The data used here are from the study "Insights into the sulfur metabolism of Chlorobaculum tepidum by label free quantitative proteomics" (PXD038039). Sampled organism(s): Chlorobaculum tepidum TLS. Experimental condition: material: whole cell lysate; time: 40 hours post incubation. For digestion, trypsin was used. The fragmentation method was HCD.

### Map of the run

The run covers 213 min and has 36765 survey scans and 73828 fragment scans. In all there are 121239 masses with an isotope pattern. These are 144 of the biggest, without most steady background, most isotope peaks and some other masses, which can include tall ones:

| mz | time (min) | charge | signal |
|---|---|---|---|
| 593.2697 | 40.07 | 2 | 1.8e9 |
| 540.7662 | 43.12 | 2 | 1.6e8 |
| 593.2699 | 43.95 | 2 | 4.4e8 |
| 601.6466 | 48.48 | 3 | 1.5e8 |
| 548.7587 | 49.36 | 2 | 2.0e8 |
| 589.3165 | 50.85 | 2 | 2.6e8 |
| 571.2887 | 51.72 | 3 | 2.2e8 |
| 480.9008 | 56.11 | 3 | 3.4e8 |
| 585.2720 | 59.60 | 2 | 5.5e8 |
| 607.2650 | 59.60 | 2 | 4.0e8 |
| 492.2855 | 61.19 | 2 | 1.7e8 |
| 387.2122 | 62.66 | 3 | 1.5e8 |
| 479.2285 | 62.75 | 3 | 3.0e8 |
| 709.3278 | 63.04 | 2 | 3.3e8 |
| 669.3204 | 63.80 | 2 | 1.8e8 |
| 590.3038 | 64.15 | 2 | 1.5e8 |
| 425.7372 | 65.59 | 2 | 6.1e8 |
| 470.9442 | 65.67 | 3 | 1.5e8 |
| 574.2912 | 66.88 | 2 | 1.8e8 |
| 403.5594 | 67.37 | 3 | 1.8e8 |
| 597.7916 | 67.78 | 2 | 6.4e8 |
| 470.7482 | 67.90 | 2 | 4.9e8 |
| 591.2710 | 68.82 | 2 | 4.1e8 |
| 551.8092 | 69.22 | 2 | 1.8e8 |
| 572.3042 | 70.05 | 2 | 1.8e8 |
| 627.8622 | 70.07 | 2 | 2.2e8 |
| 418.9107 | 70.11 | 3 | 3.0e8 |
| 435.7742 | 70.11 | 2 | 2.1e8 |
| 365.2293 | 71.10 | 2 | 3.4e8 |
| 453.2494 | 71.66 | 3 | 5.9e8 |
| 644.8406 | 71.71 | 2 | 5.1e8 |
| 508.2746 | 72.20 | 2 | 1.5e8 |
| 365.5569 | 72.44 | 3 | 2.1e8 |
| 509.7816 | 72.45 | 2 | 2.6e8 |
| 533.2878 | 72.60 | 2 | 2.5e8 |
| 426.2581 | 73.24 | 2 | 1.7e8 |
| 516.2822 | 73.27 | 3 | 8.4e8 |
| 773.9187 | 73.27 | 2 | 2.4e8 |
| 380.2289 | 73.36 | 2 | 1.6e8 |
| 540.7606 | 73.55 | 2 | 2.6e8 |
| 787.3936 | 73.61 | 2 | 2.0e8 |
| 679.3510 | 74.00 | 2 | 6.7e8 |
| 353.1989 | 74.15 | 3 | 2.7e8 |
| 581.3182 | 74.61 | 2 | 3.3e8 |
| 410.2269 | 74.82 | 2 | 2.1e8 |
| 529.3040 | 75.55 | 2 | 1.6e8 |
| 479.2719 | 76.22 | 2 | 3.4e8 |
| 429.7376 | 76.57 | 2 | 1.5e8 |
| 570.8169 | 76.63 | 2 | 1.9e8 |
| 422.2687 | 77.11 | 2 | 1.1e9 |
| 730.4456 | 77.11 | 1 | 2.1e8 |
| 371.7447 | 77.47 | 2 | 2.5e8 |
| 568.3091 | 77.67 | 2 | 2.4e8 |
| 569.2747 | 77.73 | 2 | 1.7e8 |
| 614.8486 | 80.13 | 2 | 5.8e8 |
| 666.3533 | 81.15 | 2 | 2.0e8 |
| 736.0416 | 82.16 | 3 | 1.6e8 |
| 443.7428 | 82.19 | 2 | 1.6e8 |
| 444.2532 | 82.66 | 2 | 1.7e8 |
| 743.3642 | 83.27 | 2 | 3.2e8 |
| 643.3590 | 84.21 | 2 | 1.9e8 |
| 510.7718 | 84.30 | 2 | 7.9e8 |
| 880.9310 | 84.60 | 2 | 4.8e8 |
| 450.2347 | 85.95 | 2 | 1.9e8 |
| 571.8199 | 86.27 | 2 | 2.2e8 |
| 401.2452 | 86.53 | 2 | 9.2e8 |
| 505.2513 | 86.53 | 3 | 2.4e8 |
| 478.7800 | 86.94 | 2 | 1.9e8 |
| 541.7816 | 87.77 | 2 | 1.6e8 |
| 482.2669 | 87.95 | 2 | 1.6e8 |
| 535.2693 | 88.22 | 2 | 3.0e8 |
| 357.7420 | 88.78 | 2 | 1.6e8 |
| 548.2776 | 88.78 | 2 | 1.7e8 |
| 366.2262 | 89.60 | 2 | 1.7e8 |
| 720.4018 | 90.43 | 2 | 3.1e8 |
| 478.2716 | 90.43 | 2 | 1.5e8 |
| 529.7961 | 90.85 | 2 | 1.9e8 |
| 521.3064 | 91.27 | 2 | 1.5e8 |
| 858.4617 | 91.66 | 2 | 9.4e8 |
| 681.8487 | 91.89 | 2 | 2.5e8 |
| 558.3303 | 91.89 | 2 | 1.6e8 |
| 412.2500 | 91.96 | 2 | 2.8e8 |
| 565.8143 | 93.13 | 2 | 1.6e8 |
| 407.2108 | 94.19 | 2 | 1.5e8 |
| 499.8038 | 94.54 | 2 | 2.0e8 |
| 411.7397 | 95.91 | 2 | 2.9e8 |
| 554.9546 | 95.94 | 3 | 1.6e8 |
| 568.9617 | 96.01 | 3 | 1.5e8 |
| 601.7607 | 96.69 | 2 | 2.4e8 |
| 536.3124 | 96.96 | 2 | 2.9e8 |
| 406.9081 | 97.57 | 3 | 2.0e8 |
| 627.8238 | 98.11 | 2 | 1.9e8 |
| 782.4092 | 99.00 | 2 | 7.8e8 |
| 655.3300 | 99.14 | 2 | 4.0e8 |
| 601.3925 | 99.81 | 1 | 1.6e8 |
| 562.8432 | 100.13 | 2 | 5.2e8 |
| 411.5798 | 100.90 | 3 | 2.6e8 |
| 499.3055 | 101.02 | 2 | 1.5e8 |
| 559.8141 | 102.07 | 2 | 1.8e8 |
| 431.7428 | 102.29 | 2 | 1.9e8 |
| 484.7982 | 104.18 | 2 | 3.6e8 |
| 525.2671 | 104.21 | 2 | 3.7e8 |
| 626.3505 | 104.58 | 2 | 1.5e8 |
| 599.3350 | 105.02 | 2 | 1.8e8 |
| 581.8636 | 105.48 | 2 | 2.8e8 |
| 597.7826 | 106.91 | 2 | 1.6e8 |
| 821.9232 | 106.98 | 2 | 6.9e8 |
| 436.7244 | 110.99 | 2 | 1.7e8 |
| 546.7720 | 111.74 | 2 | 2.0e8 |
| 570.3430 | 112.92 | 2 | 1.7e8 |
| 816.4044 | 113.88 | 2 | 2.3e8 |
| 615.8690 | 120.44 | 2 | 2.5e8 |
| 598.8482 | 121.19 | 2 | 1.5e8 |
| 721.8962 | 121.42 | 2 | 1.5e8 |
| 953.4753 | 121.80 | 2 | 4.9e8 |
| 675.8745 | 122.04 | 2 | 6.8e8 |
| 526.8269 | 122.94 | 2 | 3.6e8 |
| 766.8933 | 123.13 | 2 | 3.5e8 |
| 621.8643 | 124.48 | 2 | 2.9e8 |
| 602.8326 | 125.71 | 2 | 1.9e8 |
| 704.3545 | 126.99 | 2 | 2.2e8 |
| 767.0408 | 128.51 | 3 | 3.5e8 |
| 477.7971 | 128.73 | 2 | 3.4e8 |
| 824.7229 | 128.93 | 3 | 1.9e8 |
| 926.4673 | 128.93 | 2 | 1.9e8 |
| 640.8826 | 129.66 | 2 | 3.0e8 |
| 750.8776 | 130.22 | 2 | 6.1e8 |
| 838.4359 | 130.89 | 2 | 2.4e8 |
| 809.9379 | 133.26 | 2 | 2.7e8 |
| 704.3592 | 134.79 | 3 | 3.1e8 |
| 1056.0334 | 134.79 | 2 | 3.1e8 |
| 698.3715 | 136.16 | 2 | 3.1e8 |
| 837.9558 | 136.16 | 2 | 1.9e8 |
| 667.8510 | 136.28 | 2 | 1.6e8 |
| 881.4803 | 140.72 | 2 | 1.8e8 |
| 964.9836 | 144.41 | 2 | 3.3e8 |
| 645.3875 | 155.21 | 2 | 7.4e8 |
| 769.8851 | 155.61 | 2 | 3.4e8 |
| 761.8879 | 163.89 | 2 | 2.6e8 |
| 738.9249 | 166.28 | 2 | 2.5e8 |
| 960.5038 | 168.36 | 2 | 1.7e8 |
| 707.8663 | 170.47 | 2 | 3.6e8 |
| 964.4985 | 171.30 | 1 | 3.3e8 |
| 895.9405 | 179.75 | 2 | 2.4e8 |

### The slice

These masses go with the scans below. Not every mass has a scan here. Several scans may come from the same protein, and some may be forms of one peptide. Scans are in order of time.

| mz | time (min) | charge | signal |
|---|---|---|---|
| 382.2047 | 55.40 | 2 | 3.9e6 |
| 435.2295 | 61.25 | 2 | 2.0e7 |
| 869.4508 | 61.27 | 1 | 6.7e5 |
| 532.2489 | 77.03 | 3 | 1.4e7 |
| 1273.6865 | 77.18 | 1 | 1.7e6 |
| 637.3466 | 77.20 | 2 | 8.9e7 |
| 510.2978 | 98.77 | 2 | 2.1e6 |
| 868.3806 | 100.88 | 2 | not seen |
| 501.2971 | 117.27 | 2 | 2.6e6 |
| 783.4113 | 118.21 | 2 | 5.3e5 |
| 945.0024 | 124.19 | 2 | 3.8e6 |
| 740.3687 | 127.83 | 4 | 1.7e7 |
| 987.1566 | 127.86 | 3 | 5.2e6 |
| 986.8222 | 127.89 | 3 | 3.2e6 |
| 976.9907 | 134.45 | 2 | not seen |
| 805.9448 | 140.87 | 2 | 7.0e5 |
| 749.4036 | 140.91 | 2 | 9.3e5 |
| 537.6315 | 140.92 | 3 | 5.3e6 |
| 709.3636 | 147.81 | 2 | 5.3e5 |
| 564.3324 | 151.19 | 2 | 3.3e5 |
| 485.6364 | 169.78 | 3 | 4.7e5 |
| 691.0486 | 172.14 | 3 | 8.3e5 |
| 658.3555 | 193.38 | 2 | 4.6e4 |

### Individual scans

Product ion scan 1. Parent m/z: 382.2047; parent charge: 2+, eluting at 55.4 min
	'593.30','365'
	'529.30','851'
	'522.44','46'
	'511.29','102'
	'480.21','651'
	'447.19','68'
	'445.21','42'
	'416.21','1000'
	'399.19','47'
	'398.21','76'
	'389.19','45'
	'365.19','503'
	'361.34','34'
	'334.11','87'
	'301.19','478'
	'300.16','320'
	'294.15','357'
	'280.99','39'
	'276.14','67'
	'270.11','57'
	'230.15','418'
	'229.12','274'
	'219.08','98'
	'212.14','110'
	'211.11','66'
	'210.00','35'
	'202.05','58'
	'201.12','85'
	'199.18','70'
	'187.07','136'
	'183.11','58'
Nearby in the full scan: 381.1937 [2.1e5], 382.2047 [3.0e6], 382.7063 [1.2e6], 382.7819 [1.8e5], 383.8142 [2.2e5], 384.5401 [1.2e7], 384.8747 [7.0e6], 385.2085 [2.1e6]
Possible sequences:
1. GLIDAM(ox)K | fairly high
From: 4-hydroxy-tetrahydrodipicolinate synthase (dapA, Q8KC06)
Marked peaks:
- 230.15: y2-CH4SO
- 276.14: y2-H2O
- 294.15: y2
- 300.16: IDA internal
- 301.19: y3-CH4SO
- 334.11: DAM(ox) internal
- 365.19: y3
- 416.21: y4-CH4SO
- 447.19: IDAM(ox) internal
- 480.21: y4
- 529.30: y5-CH4SO
- 593.30: y5

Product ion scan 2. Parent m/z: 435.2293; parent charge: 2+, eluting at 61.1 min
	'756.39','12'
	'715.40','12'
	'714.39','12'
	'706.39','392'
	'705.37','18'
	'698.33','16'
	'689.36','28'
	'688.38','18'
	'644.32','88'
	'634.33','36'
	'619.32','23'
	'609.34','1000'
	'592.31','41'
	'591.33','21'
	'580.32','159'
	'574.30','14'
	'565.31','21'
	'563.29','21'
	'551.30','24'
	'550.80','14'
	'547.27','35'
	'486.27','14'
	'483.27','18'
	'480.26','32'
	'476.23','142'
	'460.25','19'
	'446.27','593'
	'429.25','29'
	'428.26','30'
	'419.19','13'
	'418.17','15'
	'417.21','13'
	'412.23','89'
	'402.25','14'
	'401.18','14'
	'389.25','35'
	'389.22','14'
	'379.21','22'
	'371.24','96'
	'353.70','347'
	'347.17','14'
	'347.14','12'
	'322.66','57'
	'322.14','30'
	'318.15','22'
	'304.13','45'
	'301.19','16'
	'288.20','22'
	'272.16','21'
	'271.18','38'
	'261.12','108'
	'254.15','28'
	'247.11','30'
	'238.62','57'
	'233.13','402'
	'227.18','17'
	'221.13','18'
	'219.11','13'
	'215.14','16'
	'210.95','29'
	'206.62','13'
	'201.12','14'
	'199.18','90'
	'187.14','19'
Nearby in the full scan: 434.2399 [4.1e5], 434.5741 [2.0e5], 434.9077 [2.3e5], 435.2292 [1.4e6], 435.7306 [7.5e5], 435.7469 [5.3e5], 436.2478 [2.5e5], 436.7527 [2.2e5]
Possible sequences:
1. YPYGTIR | high
From: Uncharacterized protein (CT0059, Q8KGA9)
Marked peaks:
- 187.14: TI-CO internal
- 215.14: TI internal
- 233.13: a2
- 254.15: GTI-H2O internal
- 261.12: b2
- 271.18: y2-NH3
- 272.16: GTI internal
- 288.20: y2
- 304.13: YGT-H2O internal
- 318.15: PYG internal
- 322.14: YGT internal
- 353.70: y6^2
- 371.24: y3-H2O
- 389.25: y3
- 419.19: PYGT internal
- 428.26: y4-H2O
- 429.25: y4-NH3
- 446.27: y4
- 591.33: y5-H2O
- 592.31: y5-NH3
- 609.34: y5
- 688.38: y6-H2O
- 689.36: y6-NH3
- 706.39: y6

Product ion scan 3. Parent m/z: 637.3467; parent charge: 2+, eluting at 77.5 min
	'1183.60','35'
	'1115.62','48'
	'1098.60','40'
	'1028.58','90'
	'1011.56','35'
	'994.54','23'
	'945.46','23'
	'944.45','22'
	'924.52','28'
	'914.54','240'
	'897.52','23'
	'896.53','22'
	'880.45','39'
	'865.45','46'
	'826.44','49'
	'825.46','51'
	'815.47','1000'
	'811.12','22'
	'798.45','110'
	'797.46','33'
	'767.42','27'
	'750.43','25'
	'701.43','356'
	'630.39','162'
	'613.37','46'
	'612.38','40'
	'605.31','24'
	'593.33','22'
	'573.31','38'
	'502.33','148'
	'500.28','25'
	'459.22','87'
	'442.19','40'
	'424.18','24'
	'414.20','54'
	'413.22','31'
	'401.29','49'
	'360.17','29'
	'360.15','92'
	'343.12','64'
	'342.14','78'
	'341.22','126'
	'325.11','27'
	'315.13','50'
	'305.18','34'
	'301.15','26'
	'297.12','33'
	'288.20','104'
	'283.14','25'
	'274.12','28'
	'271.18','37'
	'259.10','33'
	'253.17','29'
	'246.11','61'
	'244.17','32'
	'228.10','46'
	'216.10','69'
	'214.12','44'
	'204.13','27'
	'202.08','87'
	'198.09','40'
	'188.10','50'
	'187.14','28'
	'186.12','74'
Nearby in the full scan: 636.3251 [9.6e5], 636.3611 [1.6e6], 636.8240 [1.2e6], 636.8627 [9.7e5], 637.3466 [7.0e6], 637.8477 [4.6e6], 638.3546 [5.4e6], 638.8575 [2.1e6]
Possible sequences:
1. TGSNVNAQTILR | high
From: 4-hydroxy-tetrahydrodipicolinate synthase (dapA, Q8KC06)
Marked peaks:
- 186.12: NV-CO internal
- 202.08: SN internal
- 214.12: NV internal
- 228.10: b3-H2O
- 246.11: b3
- 259.10: GSN internal
- 271.18: y2-NH3
- 283.14: SNV-H2O internal
- 288.20: y2
- 301.15: SNV internal
- 342.14: b4-H2O
- 343.12: b4-NH3
- 360.15: b4
- 401.29: y3
- 413.22: VNAQ internal
- 442.19: b5-NH3
- 459.22: b5
- 502.33: y4
- 612.38: y5-H2O
- 613.37: y5-NH3
- 630.39: y5
- 701.43: y6
- 797.46: y7-H2O
- 798.45: y7-NH3
- 815.47: y7
- 896.53: y8-H2O
- 897.52: y8-NH3
- 914.54: y8
- 1011.56: y9-NH3
- 1028.58: y9
- 1098.60: y10-NH3
- 1115.62: y10

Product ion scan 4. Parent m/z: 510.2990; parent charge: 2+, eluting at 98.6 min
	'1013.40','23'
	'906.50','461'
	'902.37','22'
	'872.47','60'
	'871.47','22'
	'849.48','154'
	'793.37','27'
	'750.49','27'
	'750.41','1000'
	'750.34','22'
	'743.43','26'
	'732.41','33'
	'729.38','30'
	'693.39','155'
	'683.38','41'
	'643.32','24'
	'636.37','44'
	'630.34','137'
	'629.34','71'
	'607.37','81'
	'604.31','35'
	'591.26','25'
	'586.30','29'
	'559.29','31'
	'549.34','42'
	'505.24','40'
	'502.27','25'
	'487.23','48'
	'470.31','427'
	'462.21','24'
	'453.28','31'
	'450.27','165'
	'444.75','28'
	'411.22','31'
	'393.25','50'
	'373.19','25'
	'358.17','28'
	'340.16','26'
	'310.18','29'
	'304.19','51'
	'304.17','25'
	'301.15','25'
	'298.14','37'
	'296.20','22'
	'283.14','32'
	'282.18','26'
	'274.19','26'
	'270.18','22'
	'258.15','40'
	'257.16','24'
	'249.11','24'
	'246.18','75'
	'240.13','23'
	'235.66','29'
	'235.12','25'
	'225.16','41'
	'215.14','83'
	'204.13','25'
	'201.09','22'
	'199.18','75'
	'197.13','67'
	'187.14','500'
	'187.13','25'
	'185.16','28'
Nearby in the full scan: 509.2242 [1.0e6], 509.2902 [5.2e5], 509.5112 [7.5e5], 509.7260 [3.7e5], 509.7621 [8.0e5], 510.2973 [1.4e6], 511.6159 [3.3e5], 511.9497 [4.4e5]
Possible sequences:
1. LGVGGSVGFVK | high
From: Lycopene cyclase (CT0456, Q8KF75)
Marked peaks:
- 246.18: y2
- 270.18: b3
- 301.15: VGGS internal
- 304.17: VGF internal
- 310.18: y6-NH3^2
- 393.25: y3
- 444.75: y10-H2O^2
- 450.27: y4
- 549.34: y5
- 636.37: y6
- 693.39: y7
- 732.41: y8-H2O
- 750.41: y8
- 849.48: y9
- 906.50: y10

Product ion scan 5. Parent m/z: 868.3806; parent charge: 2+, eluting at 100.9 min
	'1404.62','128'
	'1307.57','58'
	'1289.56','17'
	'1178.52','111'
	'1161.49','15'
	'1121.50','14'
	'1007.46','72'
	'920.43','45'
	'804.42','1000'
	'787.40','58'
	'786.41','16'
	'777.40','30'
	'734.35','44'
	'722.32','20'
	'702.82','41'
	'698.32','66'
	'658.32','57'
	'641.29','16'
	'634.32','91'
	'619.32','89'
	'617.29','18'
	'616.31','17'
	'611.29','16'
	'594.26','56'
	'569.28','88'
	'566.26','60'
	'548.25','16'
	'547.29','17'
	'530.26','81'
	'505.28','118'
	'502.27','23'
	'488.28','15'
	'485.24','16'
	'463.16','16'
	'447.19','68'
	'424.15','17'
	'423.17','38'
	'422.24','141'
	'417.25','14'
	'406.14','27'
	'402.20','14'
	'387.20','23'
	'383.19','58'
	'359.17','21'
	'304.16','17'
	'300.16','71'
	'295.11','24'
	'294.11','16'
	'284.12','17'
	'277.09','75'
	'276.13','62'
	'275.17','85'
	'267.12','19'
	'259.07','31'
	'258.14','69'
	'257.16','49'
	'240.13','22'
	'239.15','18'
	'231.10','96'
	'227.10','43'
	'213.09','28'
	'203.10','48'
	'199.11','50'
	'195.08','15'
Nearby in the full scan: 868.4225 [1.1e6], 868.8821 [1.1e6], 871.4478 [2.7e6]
Possible sequences:
1. TETPEGNSWDMAIER | high
From: Uncharacterized protein (CT0059, Q8KGA9)
Marked peaks:
- 203.10: a2
- 213.09: b2-H2O
- 231.10: b2
- 284.12: PEG internal
- 304.16: y2
- 417.25: y3
- 488.28: y4
- 619.32: y5
- 702.82: y12^2
- 734.35: y6
- 920.43: y7
- 1007.46: y8
- 1121.50: y9
- 1161.49: y10-NH3
- 1178.52: y10
- 1289.56: y11-H2O
- 1307.57: y11
- 1404.62: y12

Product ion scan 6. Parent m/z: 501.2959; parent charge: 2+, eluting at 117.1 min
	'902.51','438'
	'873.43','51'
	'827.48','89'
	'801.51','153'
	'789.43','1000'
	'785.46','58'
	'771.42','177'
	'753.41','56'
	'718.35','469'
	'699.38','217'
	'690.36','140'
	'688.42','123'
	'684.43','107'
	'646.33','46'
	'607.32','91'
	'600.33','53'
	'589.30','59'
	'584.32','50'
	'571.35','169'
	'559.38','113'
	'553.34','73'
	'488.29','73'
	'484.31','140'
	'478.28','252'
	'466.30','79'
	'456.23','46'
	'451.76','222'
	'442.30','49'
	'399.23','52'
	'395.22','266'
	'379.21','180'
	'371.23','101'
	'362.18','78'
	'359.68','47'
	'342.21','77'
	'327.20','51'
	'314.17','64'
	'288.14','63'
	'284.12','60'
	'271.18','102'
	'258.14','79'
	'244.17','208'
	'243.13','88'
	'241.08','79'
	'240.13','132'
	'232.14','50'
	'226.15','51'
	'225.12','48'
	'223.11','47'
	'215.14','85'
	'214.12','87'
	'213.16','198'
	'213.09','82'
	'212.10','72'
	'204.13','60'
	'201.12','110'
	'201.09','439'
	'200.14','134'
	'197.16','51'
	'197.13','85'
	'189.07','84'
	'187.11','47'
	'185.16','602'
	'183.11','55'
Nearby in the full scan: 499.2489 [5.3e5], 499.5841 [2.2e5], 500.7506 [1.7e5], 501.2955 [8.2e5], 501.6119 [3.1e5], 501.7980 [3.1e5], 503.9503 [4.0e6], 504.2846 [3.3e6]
Possible sequences:
1. AELEKLSLV | fairly high
From: 4-hydroxy-tetrahydrodipicolinate synthase (dapA, Q8KC06)
Marked peaks:
- 201.09: b2
- 213.16: y2-H2O
- 314.17: b3
- 559.38: y5
- 688.42: y6
- 753.41: b7-H2O
- 771.42: b7
- 801.51: y7

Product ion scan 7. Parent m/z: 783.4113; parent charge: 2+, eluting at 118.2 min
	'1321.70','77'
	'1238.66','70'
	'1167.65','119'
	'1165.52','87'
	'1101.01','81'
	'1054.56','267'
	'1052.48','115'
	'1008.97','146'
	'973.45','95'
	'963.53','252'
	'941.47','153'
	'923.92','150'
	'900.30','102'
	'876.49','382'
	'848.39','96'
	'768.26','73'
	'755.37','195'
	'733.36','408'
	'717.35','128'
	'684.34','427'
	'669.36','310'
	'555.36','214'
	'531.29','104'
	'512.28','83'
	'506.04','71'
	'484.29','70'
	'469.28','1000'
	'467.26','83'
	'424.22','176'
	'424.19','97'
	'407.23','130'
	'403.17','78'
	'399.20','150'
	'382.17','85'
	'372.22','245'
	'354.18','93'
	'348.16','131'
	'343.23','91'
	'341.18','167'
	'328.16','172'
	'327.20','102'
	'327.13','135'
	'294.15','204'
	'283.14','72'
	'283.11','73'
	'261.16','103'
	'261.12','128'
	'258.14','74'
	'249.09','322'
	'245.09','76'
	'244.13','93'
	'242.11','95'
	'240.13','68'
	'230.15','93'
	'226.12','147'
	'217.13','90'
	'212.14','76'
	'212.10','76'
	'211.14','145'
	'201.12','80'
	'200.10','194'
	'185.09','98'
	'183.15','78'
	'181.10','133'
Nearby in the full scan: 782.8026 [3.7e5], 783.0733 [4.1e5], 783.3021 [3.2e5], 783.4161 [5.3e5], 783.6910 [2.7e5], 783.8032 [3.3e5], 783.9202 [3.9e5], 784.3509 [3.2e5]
Possible sequences:
1. AGAQAILSVAPYYNK | fairly high
From: 4-hydroxy-tetrahydrodipicolinate synthase (dapA, Q8KC06)
Marked peaks:
- 200.10: b3
- 240.13: SVA-H2O internal
- 244.13: y2-NH3
- 258.14: SVA internal
- 261.16: y2
- 328.16: b4
- 382.17: b5-NH3
- 399.20: b5
- 424.19: PYY internal
- 424.22: y3
- 484.29: a6
- 512.28: b6
- 684.34: y5
- 755.37: y6
- 941.47: y8
- 1054.56: y9
- 1167.65: y10

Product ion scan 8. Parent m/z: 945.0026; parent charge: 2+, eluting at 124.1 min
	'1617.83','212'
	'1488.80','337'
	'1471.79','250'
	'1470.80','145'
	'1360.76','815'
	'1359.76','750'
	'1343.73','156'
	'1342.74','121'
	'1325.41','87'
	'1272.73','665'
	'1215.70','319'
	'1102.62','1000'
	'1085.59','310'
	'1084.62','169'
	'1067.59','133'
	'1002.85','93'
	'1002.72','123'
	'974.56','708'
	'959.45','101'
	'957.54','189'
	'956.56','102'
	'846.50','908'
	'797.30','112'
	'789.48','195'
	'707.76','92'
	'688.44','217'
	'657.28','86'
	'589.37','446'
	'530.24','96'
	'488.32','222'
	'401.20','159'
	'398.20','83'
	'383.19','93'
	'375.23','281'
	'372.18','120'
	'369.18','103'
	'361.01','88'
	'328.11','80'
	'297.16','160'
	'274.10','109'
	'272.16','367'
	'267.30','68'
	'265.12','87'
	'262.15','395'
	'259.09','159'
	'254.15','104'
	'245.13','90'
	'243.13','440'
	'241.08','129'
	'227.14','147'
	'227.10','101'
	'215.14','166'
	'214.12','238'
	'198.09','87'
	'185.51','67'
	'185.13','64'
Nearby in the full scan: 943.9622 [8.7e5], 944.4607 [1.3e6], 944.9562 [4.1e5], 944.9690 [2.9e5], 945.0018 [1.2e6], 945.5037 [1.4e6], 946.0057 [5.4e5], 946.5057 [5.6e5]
Possible sequences:
1. SALEESGLQQGTVTLLSR | high
From: Secondary thiamine-phosphate synthase enzyme (CT0339, Q8KFI7)
Marked peaks:
- 185.13: AL internal
- 215.14: TL internal
- 241.08: EE-H2O internal
- 243.13: LE internal
- 245.13: y2-NH3
- 254.15: b3-H2O
- 259.09: EE internal
- 262.15: y2
- 272.16: b3
- 274.10: ESG internal
- 372.18: LEE internal
- 375.23: y3
- 383.19: b4-H2O
- 401.20: b4
- 488.32: y4
- 530.24: b5
- 589.37: y5
- 688.44: y6
- 789.48: y7
- 846.50: y8
- 956.56: y9-H2O
- 957.54: y9-NH3
- 974.56: y9
- 1084.62: y10-H2O
- 1085.59: y10-NH3
- 1102.62: y10
- 1215.70: y11
- 1272.73: y12
- 1342.74: y13-NH3
- 1343.73: y13-NH3 M+1
- 1359.76: y13
- 1360.76: y13 M+1
- 1470.80: y14-H2O
- 1471.79: y14-NH3
- 1488.80: y14
- 1617.83: y15

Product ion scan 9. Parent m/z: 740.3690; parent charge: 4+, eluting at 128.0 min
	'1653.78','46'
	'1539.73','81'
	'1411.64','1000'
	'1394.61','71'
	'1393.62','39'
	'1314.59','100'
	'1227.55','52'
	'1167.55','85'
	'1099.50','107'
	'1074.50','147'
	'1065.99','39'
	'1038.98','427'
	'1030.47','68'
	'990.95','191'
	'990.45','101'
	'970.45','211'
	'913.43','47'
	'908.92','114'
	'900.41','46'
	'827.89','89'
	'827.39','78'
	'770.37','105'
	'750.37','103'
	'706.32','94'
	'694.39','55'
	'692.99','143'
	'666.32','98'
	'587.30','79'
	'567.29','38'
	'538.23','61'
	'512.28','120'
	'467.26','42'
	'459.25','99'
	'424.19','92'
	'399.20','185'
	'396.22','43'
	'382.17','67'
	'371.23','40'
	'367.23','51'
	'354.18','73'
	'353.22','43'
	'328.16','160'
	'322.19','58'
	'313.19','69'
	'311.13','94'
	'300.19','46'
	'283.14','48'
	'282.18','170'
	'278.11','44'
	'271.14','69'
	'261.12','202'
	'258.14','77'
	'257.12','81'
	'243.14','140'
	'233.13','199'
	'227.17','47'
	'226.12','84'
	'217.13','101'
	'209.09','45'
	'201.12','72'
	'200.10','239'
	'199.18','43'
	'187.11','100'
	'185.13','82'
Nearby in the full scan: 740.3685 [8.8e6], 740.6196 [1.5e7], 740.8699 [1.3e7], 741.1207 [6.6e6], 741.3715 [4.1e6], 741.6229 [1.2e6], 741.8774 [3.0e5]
Against scan 7, this peptide measures about 1392.64 Da heavier. The peaks in common include that scan's b3, b4, b5 and b6. Moved by the same mass: that scan's y2 to 1653.78 (y13 here).
Possible sequences:
1. AGAQAILSVAPYYNKPSQEGYYQHFR | high
From: 4-hydroxy-tetrahydrodipicolinate synthase (dapA, Q8KC06)
Marked peaks:
- 185.13: AI internal
- 187.11: SV internal
- 199.18: IL-CO internal
- 200.10: b3
- 201.12: LS internal
- 227.17: IL internal
- 233.13: PY-CO internal
- 243.14: NK internal
- 257.12: GAQ internal
- 258.14: SVA internal
- 261.12: PY internal
- 271.14: AQA internal
- 278.11: YN internal
- 282.18: LSV-H2O internal
- 300.19: LSV internal
- 311.13: b4-NH3
- 313.19: QAI internal
- 322.19: y2
- 328.16: b4
- 371.23: LSVA internal
- 382.17: b5-NH3
- 399.20: b5
- 424.19: PYY internal
- 459.25: y3
- 512.28: b6
- 538.23: PYYN internal
- 587.30: y4
- 666.32: PYYNK internal
- 692.99: y16^3
- 694.39: b8-H2O
- 706.32: y11^2
- 750.37: y5
- 770.37: y12^2
- 827.39: y13^2
- 827.89: y13^2 M+1
- 900.41: y14-NH3^2
- 908.92: y14^2
- 913.43: y6
- 970.45: y7
- 990.45: y15^2
- 990.95: y15^2 M+1
- 1030.47: y16-NH3^2
- 1038.98: y16^2
- 1065.99: y17-NH3^2
- 1074.50: y17^2
- 1099.50: y8
- 1167.55: y19^2
- 1227.55: y9
- 1314.59: y10
- 1393.62: y11-H2O
- 1394.61: y11-NH3
- 1411.64: y11
- 1539.73: y12
- 1653.78: y13

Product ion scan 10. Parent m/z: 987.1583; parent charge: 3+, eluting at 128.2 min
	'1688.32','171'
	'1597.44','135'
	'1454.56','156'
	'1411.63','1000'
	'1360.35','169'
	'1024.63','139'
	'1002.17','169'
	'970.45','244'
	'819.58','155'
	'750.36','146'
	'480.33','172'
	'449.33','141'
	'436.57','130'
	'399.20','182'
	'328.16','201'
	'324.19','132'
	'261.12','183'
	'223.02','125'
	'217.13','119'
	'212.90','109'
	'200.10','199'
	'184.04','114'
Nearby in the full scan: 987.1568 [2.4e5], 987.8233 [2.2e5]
Possible sequences:
1. AGAQAILSVAPYYNKPSQEGYYQHFR at M+1 | low
From: 4-hydroxy-tetrahydrodipicolinate synthase (dapA, Q8KC06), if the peptide is right
Marked peaks:
- 200.10: b3
- 261.12: PY internal
- 328.16: b4
- 399.20: b5
- 750.36: y5
- 970.45: y7
- 1411.63: y11

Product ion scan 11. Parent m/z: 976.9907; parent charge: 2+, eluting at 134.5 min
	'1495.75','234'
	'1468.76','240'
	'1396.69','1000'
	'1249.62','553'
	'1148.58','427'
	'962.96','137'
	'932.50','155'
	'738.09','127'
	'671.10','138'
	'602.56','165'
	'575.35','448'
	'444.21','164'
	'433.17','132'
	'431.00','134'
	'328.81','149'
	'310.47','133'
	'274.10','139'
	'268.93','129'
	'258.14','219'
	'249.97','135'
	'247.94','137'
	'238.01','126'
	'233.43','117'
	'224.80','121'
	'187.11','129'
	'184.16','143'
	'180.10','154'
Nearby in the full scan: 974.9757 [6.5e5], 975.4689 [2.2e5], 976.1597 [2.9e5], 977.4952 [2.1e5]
Possible sequences:
1. LADTGVFTSEELDSTIVR | fairly high
From: Lycopene cyclase (CT0456, Q8KF75)
Marked peaks:
- 258.14: TGV internal
- 274.10: DTG internal
- 575.35: y5
- 932.50: y8
- 1148.58: y10
- 1249.62: y11
- 1396.69: y12
- 1495.75: y13

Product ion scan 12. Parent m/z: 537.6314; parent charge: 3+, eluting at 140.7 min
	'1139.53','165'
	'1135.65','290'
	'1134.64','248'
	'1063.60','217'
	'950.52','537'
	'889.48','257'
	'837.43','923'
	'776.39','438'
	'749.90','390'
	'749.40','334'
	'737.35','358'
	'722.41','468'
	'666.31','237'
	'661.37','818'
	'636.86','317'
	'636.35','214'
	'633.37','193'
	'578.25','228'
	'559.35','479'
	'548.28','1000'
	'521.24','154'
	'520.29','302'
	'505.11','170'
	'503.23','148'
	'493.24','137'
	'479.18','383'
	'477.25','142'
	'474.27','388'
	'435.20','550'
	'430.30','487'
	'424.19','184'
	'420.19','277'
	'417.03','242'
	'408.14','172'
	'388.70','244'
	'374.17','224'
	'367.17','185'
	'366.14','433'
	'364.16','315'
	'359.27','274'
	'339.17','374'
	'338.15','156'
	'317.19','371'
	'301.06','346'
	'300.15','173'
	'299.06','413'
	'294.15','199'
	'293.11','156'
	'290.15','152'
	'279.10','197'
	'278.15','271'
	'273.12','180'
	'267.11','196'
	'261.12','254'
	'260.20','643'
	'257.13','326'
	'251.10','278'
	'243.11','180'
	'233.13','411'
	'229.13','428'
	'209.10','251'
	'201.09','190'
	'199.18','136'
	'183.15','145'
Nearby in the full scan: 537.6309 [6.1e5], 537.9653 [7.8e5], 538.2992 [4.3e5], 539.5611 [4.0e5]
Possible sequences:
1. LPEHALLDYEAVLK | high
From: Uncharacterized protein (CT0059, Q8KGA9)
Marked peaks:
- 183.15: a2
- 260.20: y2
- 300.15: EAV internal
- 338.15: EHA internal
- 359.27: y3
- 364.16: PEH internal
- 408.14: DYE internal
- 430.30: y4
- 435.20: PEHA internal
- 477.25: b4
- 479.18: DYEA internal
- 520.29: a5
- 548.28: b5
- 559.35: y5
- 633.37: a6
- 636.35: y11^2
- 636.86: y11^2 M+1
- 661.37: b6
- 722.41: y6
- 749.40: y13^2
- 749.90: y13^2 M+1
- 837.43: y7
- 889.48: b8
- 950.52: y8
- 1063.60: y9
- 1134.64: y10
- 1135.65: y10 M+1

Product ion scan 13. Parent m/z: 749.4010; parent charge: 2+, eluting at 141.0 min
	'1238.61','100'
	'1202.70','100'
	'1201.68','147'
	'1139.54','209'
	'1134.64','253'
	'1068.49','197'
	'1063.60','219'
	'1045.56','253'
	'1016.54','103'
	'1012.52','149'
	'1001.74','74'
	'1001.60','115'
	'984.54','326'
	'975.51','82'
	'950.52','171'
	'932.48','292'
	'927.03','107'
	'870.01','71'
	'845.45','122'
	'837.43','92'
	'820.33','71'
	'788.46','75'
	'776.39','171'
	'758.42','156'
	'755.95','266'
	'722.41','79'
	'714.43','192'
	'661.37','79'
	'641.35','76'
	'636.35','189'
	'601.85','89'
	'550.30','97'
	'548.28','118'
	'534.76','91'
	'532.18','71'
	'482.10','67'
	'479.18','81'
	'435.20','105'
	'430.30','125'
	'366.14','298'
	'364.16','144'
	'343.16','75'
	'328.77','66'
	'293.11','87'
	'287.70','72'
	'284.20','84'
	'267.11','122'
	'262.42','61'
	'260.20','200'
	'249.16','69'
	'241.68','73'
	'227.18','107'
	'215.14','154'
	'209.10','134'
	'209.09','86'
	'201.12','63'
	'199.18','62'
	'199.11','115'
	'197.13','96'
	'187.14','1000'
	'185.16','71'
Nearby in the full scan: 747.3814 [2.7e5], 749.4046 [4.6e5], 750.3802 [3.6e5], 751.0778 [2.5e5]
Against scan 12, the neutral mass is about 113.08 Da lighter. The two peak together, so the shorter may have broken off the longer in the ion source. Recurring here: that scan's y2, y4, y6, y7, y8, y9, y10 and y11^2. Moved by the same mass: scan 12's b4 to 364.16 (b3 here), b5 to 435.20 (b4 here), b6 to 548.28 (b5 here), b8 to 776.39 (b7 here).
Possible sequences:
1. PEHALLDYEAVLK | high
From: Uncharacterized protein (CT0059, Q8KGA9)
Marked peaks:
- 199.11: a2
- 209.09: b2-H2O
- 260.20: y2
- 284.20: AVL internal
- 364.16: b3
- 430.30: y4
- 435.20: b4
- 479.18: DYEA internal
- 534.76: b9^2
- 548.28: b5
- 636.35: y11^2
- 661.37: b6
- 722.41: y6
- 776.39: b7
- 837.43: y7
- 950.52: y8
- 1063.60: y9
- 1068.49: b9
- 1134.64: y10
- 1139.54: b10
- 1238.61: b11

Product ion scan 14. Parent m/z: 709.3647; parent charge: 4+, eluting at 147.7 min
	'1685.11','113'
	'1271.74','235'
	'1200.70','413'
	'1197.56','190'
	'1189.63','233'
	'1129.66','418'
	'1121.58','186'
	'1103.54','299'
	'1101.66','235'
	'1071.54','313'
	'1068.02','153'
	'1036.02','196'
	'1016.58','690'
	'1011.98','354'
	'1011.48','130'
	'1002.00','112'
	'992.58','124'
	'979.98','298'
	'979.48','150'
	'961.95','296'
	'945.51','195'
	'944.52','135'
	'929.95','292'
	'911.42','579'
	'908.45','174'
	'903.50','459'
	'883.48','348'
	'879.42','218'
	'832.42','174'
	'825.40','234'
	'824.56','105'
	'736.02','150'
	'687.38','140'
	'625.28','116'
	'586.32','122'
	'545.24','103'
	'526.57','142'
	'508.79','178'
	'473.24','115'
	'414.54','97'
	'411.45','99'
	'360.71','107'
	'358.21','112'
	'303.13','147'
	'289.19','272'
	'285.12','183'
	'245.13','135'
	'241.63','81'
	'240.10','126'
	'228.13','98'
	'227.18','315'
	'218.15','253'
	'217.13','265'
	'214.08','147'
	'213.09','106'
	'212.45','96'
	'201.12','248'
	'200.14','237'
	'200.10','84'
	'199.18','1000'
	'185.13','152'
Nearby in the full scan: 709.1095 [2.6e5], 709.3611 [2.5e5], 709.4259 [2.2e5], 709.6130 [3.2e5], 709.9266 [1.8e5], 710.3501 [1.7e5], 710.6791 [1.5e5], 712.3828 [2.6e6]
Possible sequences:
1. LISGSAVALVTPFHQDGSIDFEAM(ox)RR at M+1 | fairly high
From: 4-hydroxy-tetrahydrodipicolinate synthase (dapA, Q8KC06)
Marked peaks:
- 199.18: a2
- 227.18: b2
- 303.13: SGSA internal
- 526.57: y13^3
- 625.28: PFHQD internal
- 736.02: y19^3
- 825.40: y6
- 879.42: y15-CH4SO^2
- 911.42: y15^2
- 929.95: y16-CH4SO^2
- 961.95: y16^2
- 979.48: y17-CH4SO^2
- 979.98: y17-CH4SO^2 M+1
- 1011.48: y17^2
- 1011.98: y17^2 M+1
- 1036.02: y18-CH4SO^2
- 1068.02: y18^2
- 1071.54: y19-CH4SO^2
- 1103.54: y19^2
- 1197.56: y10

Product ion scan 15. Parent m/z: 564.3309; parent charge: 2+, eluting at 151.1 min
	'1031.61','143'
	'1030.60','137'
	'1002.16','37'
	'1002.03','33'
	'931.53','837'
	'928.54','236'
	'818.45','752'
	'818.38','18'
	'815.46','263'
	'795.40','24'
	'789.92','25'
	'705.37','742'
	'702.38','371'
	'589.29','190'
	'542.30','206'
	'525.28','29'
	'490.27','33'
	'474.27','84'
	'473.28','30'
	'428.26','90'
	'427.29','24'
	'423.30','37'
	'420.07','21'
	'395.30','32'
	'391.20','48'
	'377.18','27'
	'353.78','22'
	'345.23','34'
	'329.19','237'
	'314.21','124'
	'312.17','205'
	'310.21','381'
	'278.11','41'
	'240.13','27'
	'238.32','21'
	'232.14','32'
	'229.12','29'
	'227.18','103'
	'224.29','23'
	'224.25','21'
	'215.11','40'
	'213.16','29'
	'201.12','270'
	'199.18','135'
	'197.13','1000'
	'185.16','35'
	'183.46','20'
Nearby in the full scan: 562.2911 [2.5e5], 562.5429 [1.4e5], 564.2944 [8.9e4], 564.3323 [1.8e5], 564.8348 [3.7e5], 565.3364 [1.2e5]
Possible sequences:
1. PVIIYNVPGR | high
From: 4-hydroxy-tetrahydrodipicolinate synthase (dapA, Q8KC06)
Marked peaks:
- 185.16: VI-CO internal
- 197.13: b2
- 199.18: II-CO internal
- 213.16: VI internal
- 215.11: y2-NH3
- 227.18: II internal
- 232.14: y2
- 278.11: YN internal
- 310.21: b3
- 312.17: y3-NH3
- 329.19: y3
- 377.18: YNV internal
- 391.20: IYN internal
- 395.30: a4
- 423.30: b4
- 428.26: y4
- 490.27: IYNV internal
- 525.28: y5-NH3
- 542.30: y5
- 705.37: y6
- 818.45: y7
- 931.53: y8
- 1030.60: y9
- 1031.61: y9 M+1

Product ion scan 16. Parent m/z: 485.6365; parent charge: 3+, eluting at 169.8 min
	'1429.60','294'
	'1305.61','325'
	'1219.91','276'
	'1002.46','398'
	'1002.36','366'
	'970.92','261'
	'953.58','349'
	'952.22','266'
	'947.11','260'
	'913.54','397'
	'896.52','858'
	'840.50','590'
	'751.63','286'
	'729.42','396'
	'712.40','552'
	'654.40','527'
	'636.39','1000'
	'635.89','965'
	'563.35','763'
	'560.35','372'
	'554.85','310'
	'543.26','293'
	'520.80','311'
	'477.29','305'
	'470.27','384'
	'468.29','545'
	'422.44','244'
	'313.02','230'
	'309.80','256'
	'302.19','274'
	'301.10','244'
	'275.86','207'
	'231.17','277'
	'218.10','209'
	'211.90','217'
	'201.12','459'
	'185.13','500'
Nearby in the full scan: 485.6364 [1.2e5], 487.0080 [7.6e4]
Possible sequences:
1. AILRAELEKLSLV | medium
From: 4-hydroxy-tetrahydrodipicolinate synthase (dapA, Q8KC06), if the peptide is right
Marked peaks:
- 185.13: b2
- 231.17: y2
- 470.27: LRAE internal
- 560.35: b10-H2O^2
- 635.89: y11^2
- 636.39: y11^2 M+1
- 654.40: b6
- 896.52: b8

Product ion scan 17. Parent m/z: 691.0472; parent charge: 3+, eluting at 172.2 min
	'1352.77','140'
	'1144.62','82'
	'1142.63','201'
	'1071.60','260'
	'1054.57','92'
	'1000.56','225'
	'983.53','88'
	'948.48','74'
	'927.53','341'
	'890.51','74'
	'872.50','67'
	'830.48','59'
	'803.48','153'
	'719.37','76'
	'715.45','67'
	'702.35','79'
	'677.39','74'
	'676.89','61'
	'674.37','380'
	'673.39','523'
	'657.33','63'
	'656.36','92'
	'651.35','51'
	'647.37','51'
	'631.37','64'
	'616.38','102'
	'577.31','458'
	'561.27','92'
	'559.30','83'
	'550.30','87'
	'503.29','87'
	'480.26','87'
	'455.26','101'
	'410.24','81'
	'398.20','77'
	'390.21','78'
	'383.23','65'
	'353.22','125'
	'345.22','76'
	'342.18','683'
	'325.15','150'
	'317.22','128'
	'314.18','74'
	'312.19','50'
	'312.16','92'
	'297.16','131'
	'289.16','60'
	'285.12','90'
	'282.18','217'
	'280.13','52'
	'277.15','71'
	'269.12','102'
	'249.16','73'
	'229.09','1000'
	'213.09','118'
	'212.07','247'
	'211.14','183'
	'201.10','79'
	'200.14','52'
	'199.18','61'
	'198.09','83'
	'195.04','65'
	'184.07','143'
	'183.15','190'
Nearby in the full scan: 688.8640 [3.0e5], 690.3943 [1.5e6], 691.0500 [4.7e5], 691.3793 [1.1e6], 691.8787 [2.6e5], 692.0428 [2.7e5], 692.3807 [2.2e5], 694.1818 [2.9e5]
Possible sequences:
1. YWEKLDLPVPDVILAGSR | fairly high
From: Lycopene cyclase (CT0456, Q8KF75)
Marked peaks:
- 390.21: y4
- 455.26: y9-H2O^2
- 503.29: y5
- 616.38: y6
- 715.45: y7
- 719.37: b12-H2O^2
- 830.48: y8
- 927.53: y9
- 948.48: b7

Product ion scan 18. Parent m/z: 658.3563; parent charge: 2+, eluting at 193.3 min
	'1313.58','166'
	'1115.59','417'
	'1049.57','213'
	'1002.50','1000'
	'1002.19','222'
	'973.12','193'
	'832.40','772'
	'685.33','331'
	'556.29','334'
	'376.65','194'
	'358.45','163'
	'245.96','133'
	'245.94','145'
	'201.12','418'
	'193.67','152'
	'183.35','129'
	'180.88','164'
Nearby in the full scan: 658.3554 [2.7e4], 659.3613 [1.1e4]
Possible sequences:
1. SLLGLFEAYFR | high
From: Lycopene cyclase (CT0456, Q8KF75)
Marked peaks:
- 201.12: b2
- 556.29: y4
- 685.33: y5
- 832.40: y6
- 1002.50: y8
- 1115.59: y9

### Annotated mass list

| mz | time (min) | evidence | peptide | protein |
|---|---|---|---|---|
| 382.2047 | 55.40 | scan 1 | GLIDAM(ox)K | dapA |
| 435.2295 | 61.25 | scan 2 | YPYGTIR | Uncharacterized protein (Q8KGA9) |
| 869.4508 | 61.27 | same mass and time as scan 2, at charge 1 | YPYGTIR | Uncharacterized protein (Q8KGA9) |
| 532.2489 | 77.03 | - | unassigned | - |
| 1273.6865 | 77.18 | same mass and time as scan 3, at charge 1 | TGSNVNAQTILR | dapA |
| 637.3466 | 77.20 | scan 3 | TGSNVNAQTILR | dapA |
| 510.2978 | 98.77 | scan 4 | LGVGGSVGFVK | Lycopene cyclase (Q8KF75) |
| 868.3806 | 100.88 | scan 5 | TETPEGNSWDMAIER | Uncharacterized protein (Q8KGA9) |
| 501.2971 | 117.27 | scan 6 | AELEKLSLV | dapA |
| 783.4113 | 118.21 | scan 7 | AGAQAILSVAPYYNK | dapA |
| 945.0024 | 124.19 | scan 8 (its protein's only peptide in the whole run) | SALEESGLQQGTVTLLSR | Secondary thiamine-phosphate synthase enzyme (Q8KFI7) (rests on one peptide) |
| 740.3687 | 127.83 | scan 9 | AGAQAILSVAPYYNKPSQEGYYQHFR | dapA |
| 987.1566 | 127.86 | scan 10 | AGAQAILSVAPYYNKPSQEGYYQHFR at M+1 (uncertain) | dapA, if the peptide is right |
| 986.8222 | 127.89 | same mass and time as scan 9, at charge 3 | AGAQAILSVAPYYNKPSQEGYYQHFR | dapA |
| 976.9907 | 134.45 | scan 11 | LADTGVFTSEELDSTIVR | Lycopene cyclase (Q8KF75) |
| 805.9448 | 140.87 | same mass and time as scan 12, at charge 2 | LPEHALLDYEAVLK | Uncharacterized protein (Q8KGA9) |
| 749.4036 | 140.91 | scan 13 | PEHALLDYEAVLK | Uncharacterized protein (Q8KGA9) |
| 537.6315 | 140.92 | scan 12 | LPEHALLDYEAVLK | Uncharacterized protein (Q8KGA9) |
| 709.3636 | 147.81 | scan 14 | LISGSAVALVTPFHQDGSIDFEAM(ox)RR at M+1 | dapA |
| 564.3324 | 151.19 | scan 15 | PVIIYNVPGR | dapA |
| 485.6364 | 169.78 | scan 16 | AILRAELEKLSLV (uncertain) | dapA, if the peptide is right |
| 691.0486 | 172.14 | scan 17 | YWEKLDLPVPDVILAGSR | Lycopene cyclase (Q8KF75) |
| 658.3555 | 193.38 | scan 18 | SLLGLFEAYFR | Lycopene cyclase (Q8KF75) |

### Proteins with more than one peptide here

- Scans 1, 3, 6, 7, 9, 14 and 15: 7 peptides of 4-hydroxy-tetrahydrodipicolinate synthase (dapA, Q8KC06). These scans cover residues 5-30, 99-124, 133-154, 221-227 and 288-296 of its 296 residues. Scans 10 and 16 may belong here too.
- Scans 2, 5, 12 and 13: 4 peptides of Uncharacterized protein (CT0059, Q8KGA9). These scans cover residues 158-164 and 169-197 of its 244 residues.
- Scans 4, 11, 17 and 18: 4 peptides of Lycopene cyclase (CT0456, Q8KF75). These scans cover residues 35-52, 113-130, 305-315 and 488-498 of its 512 residues.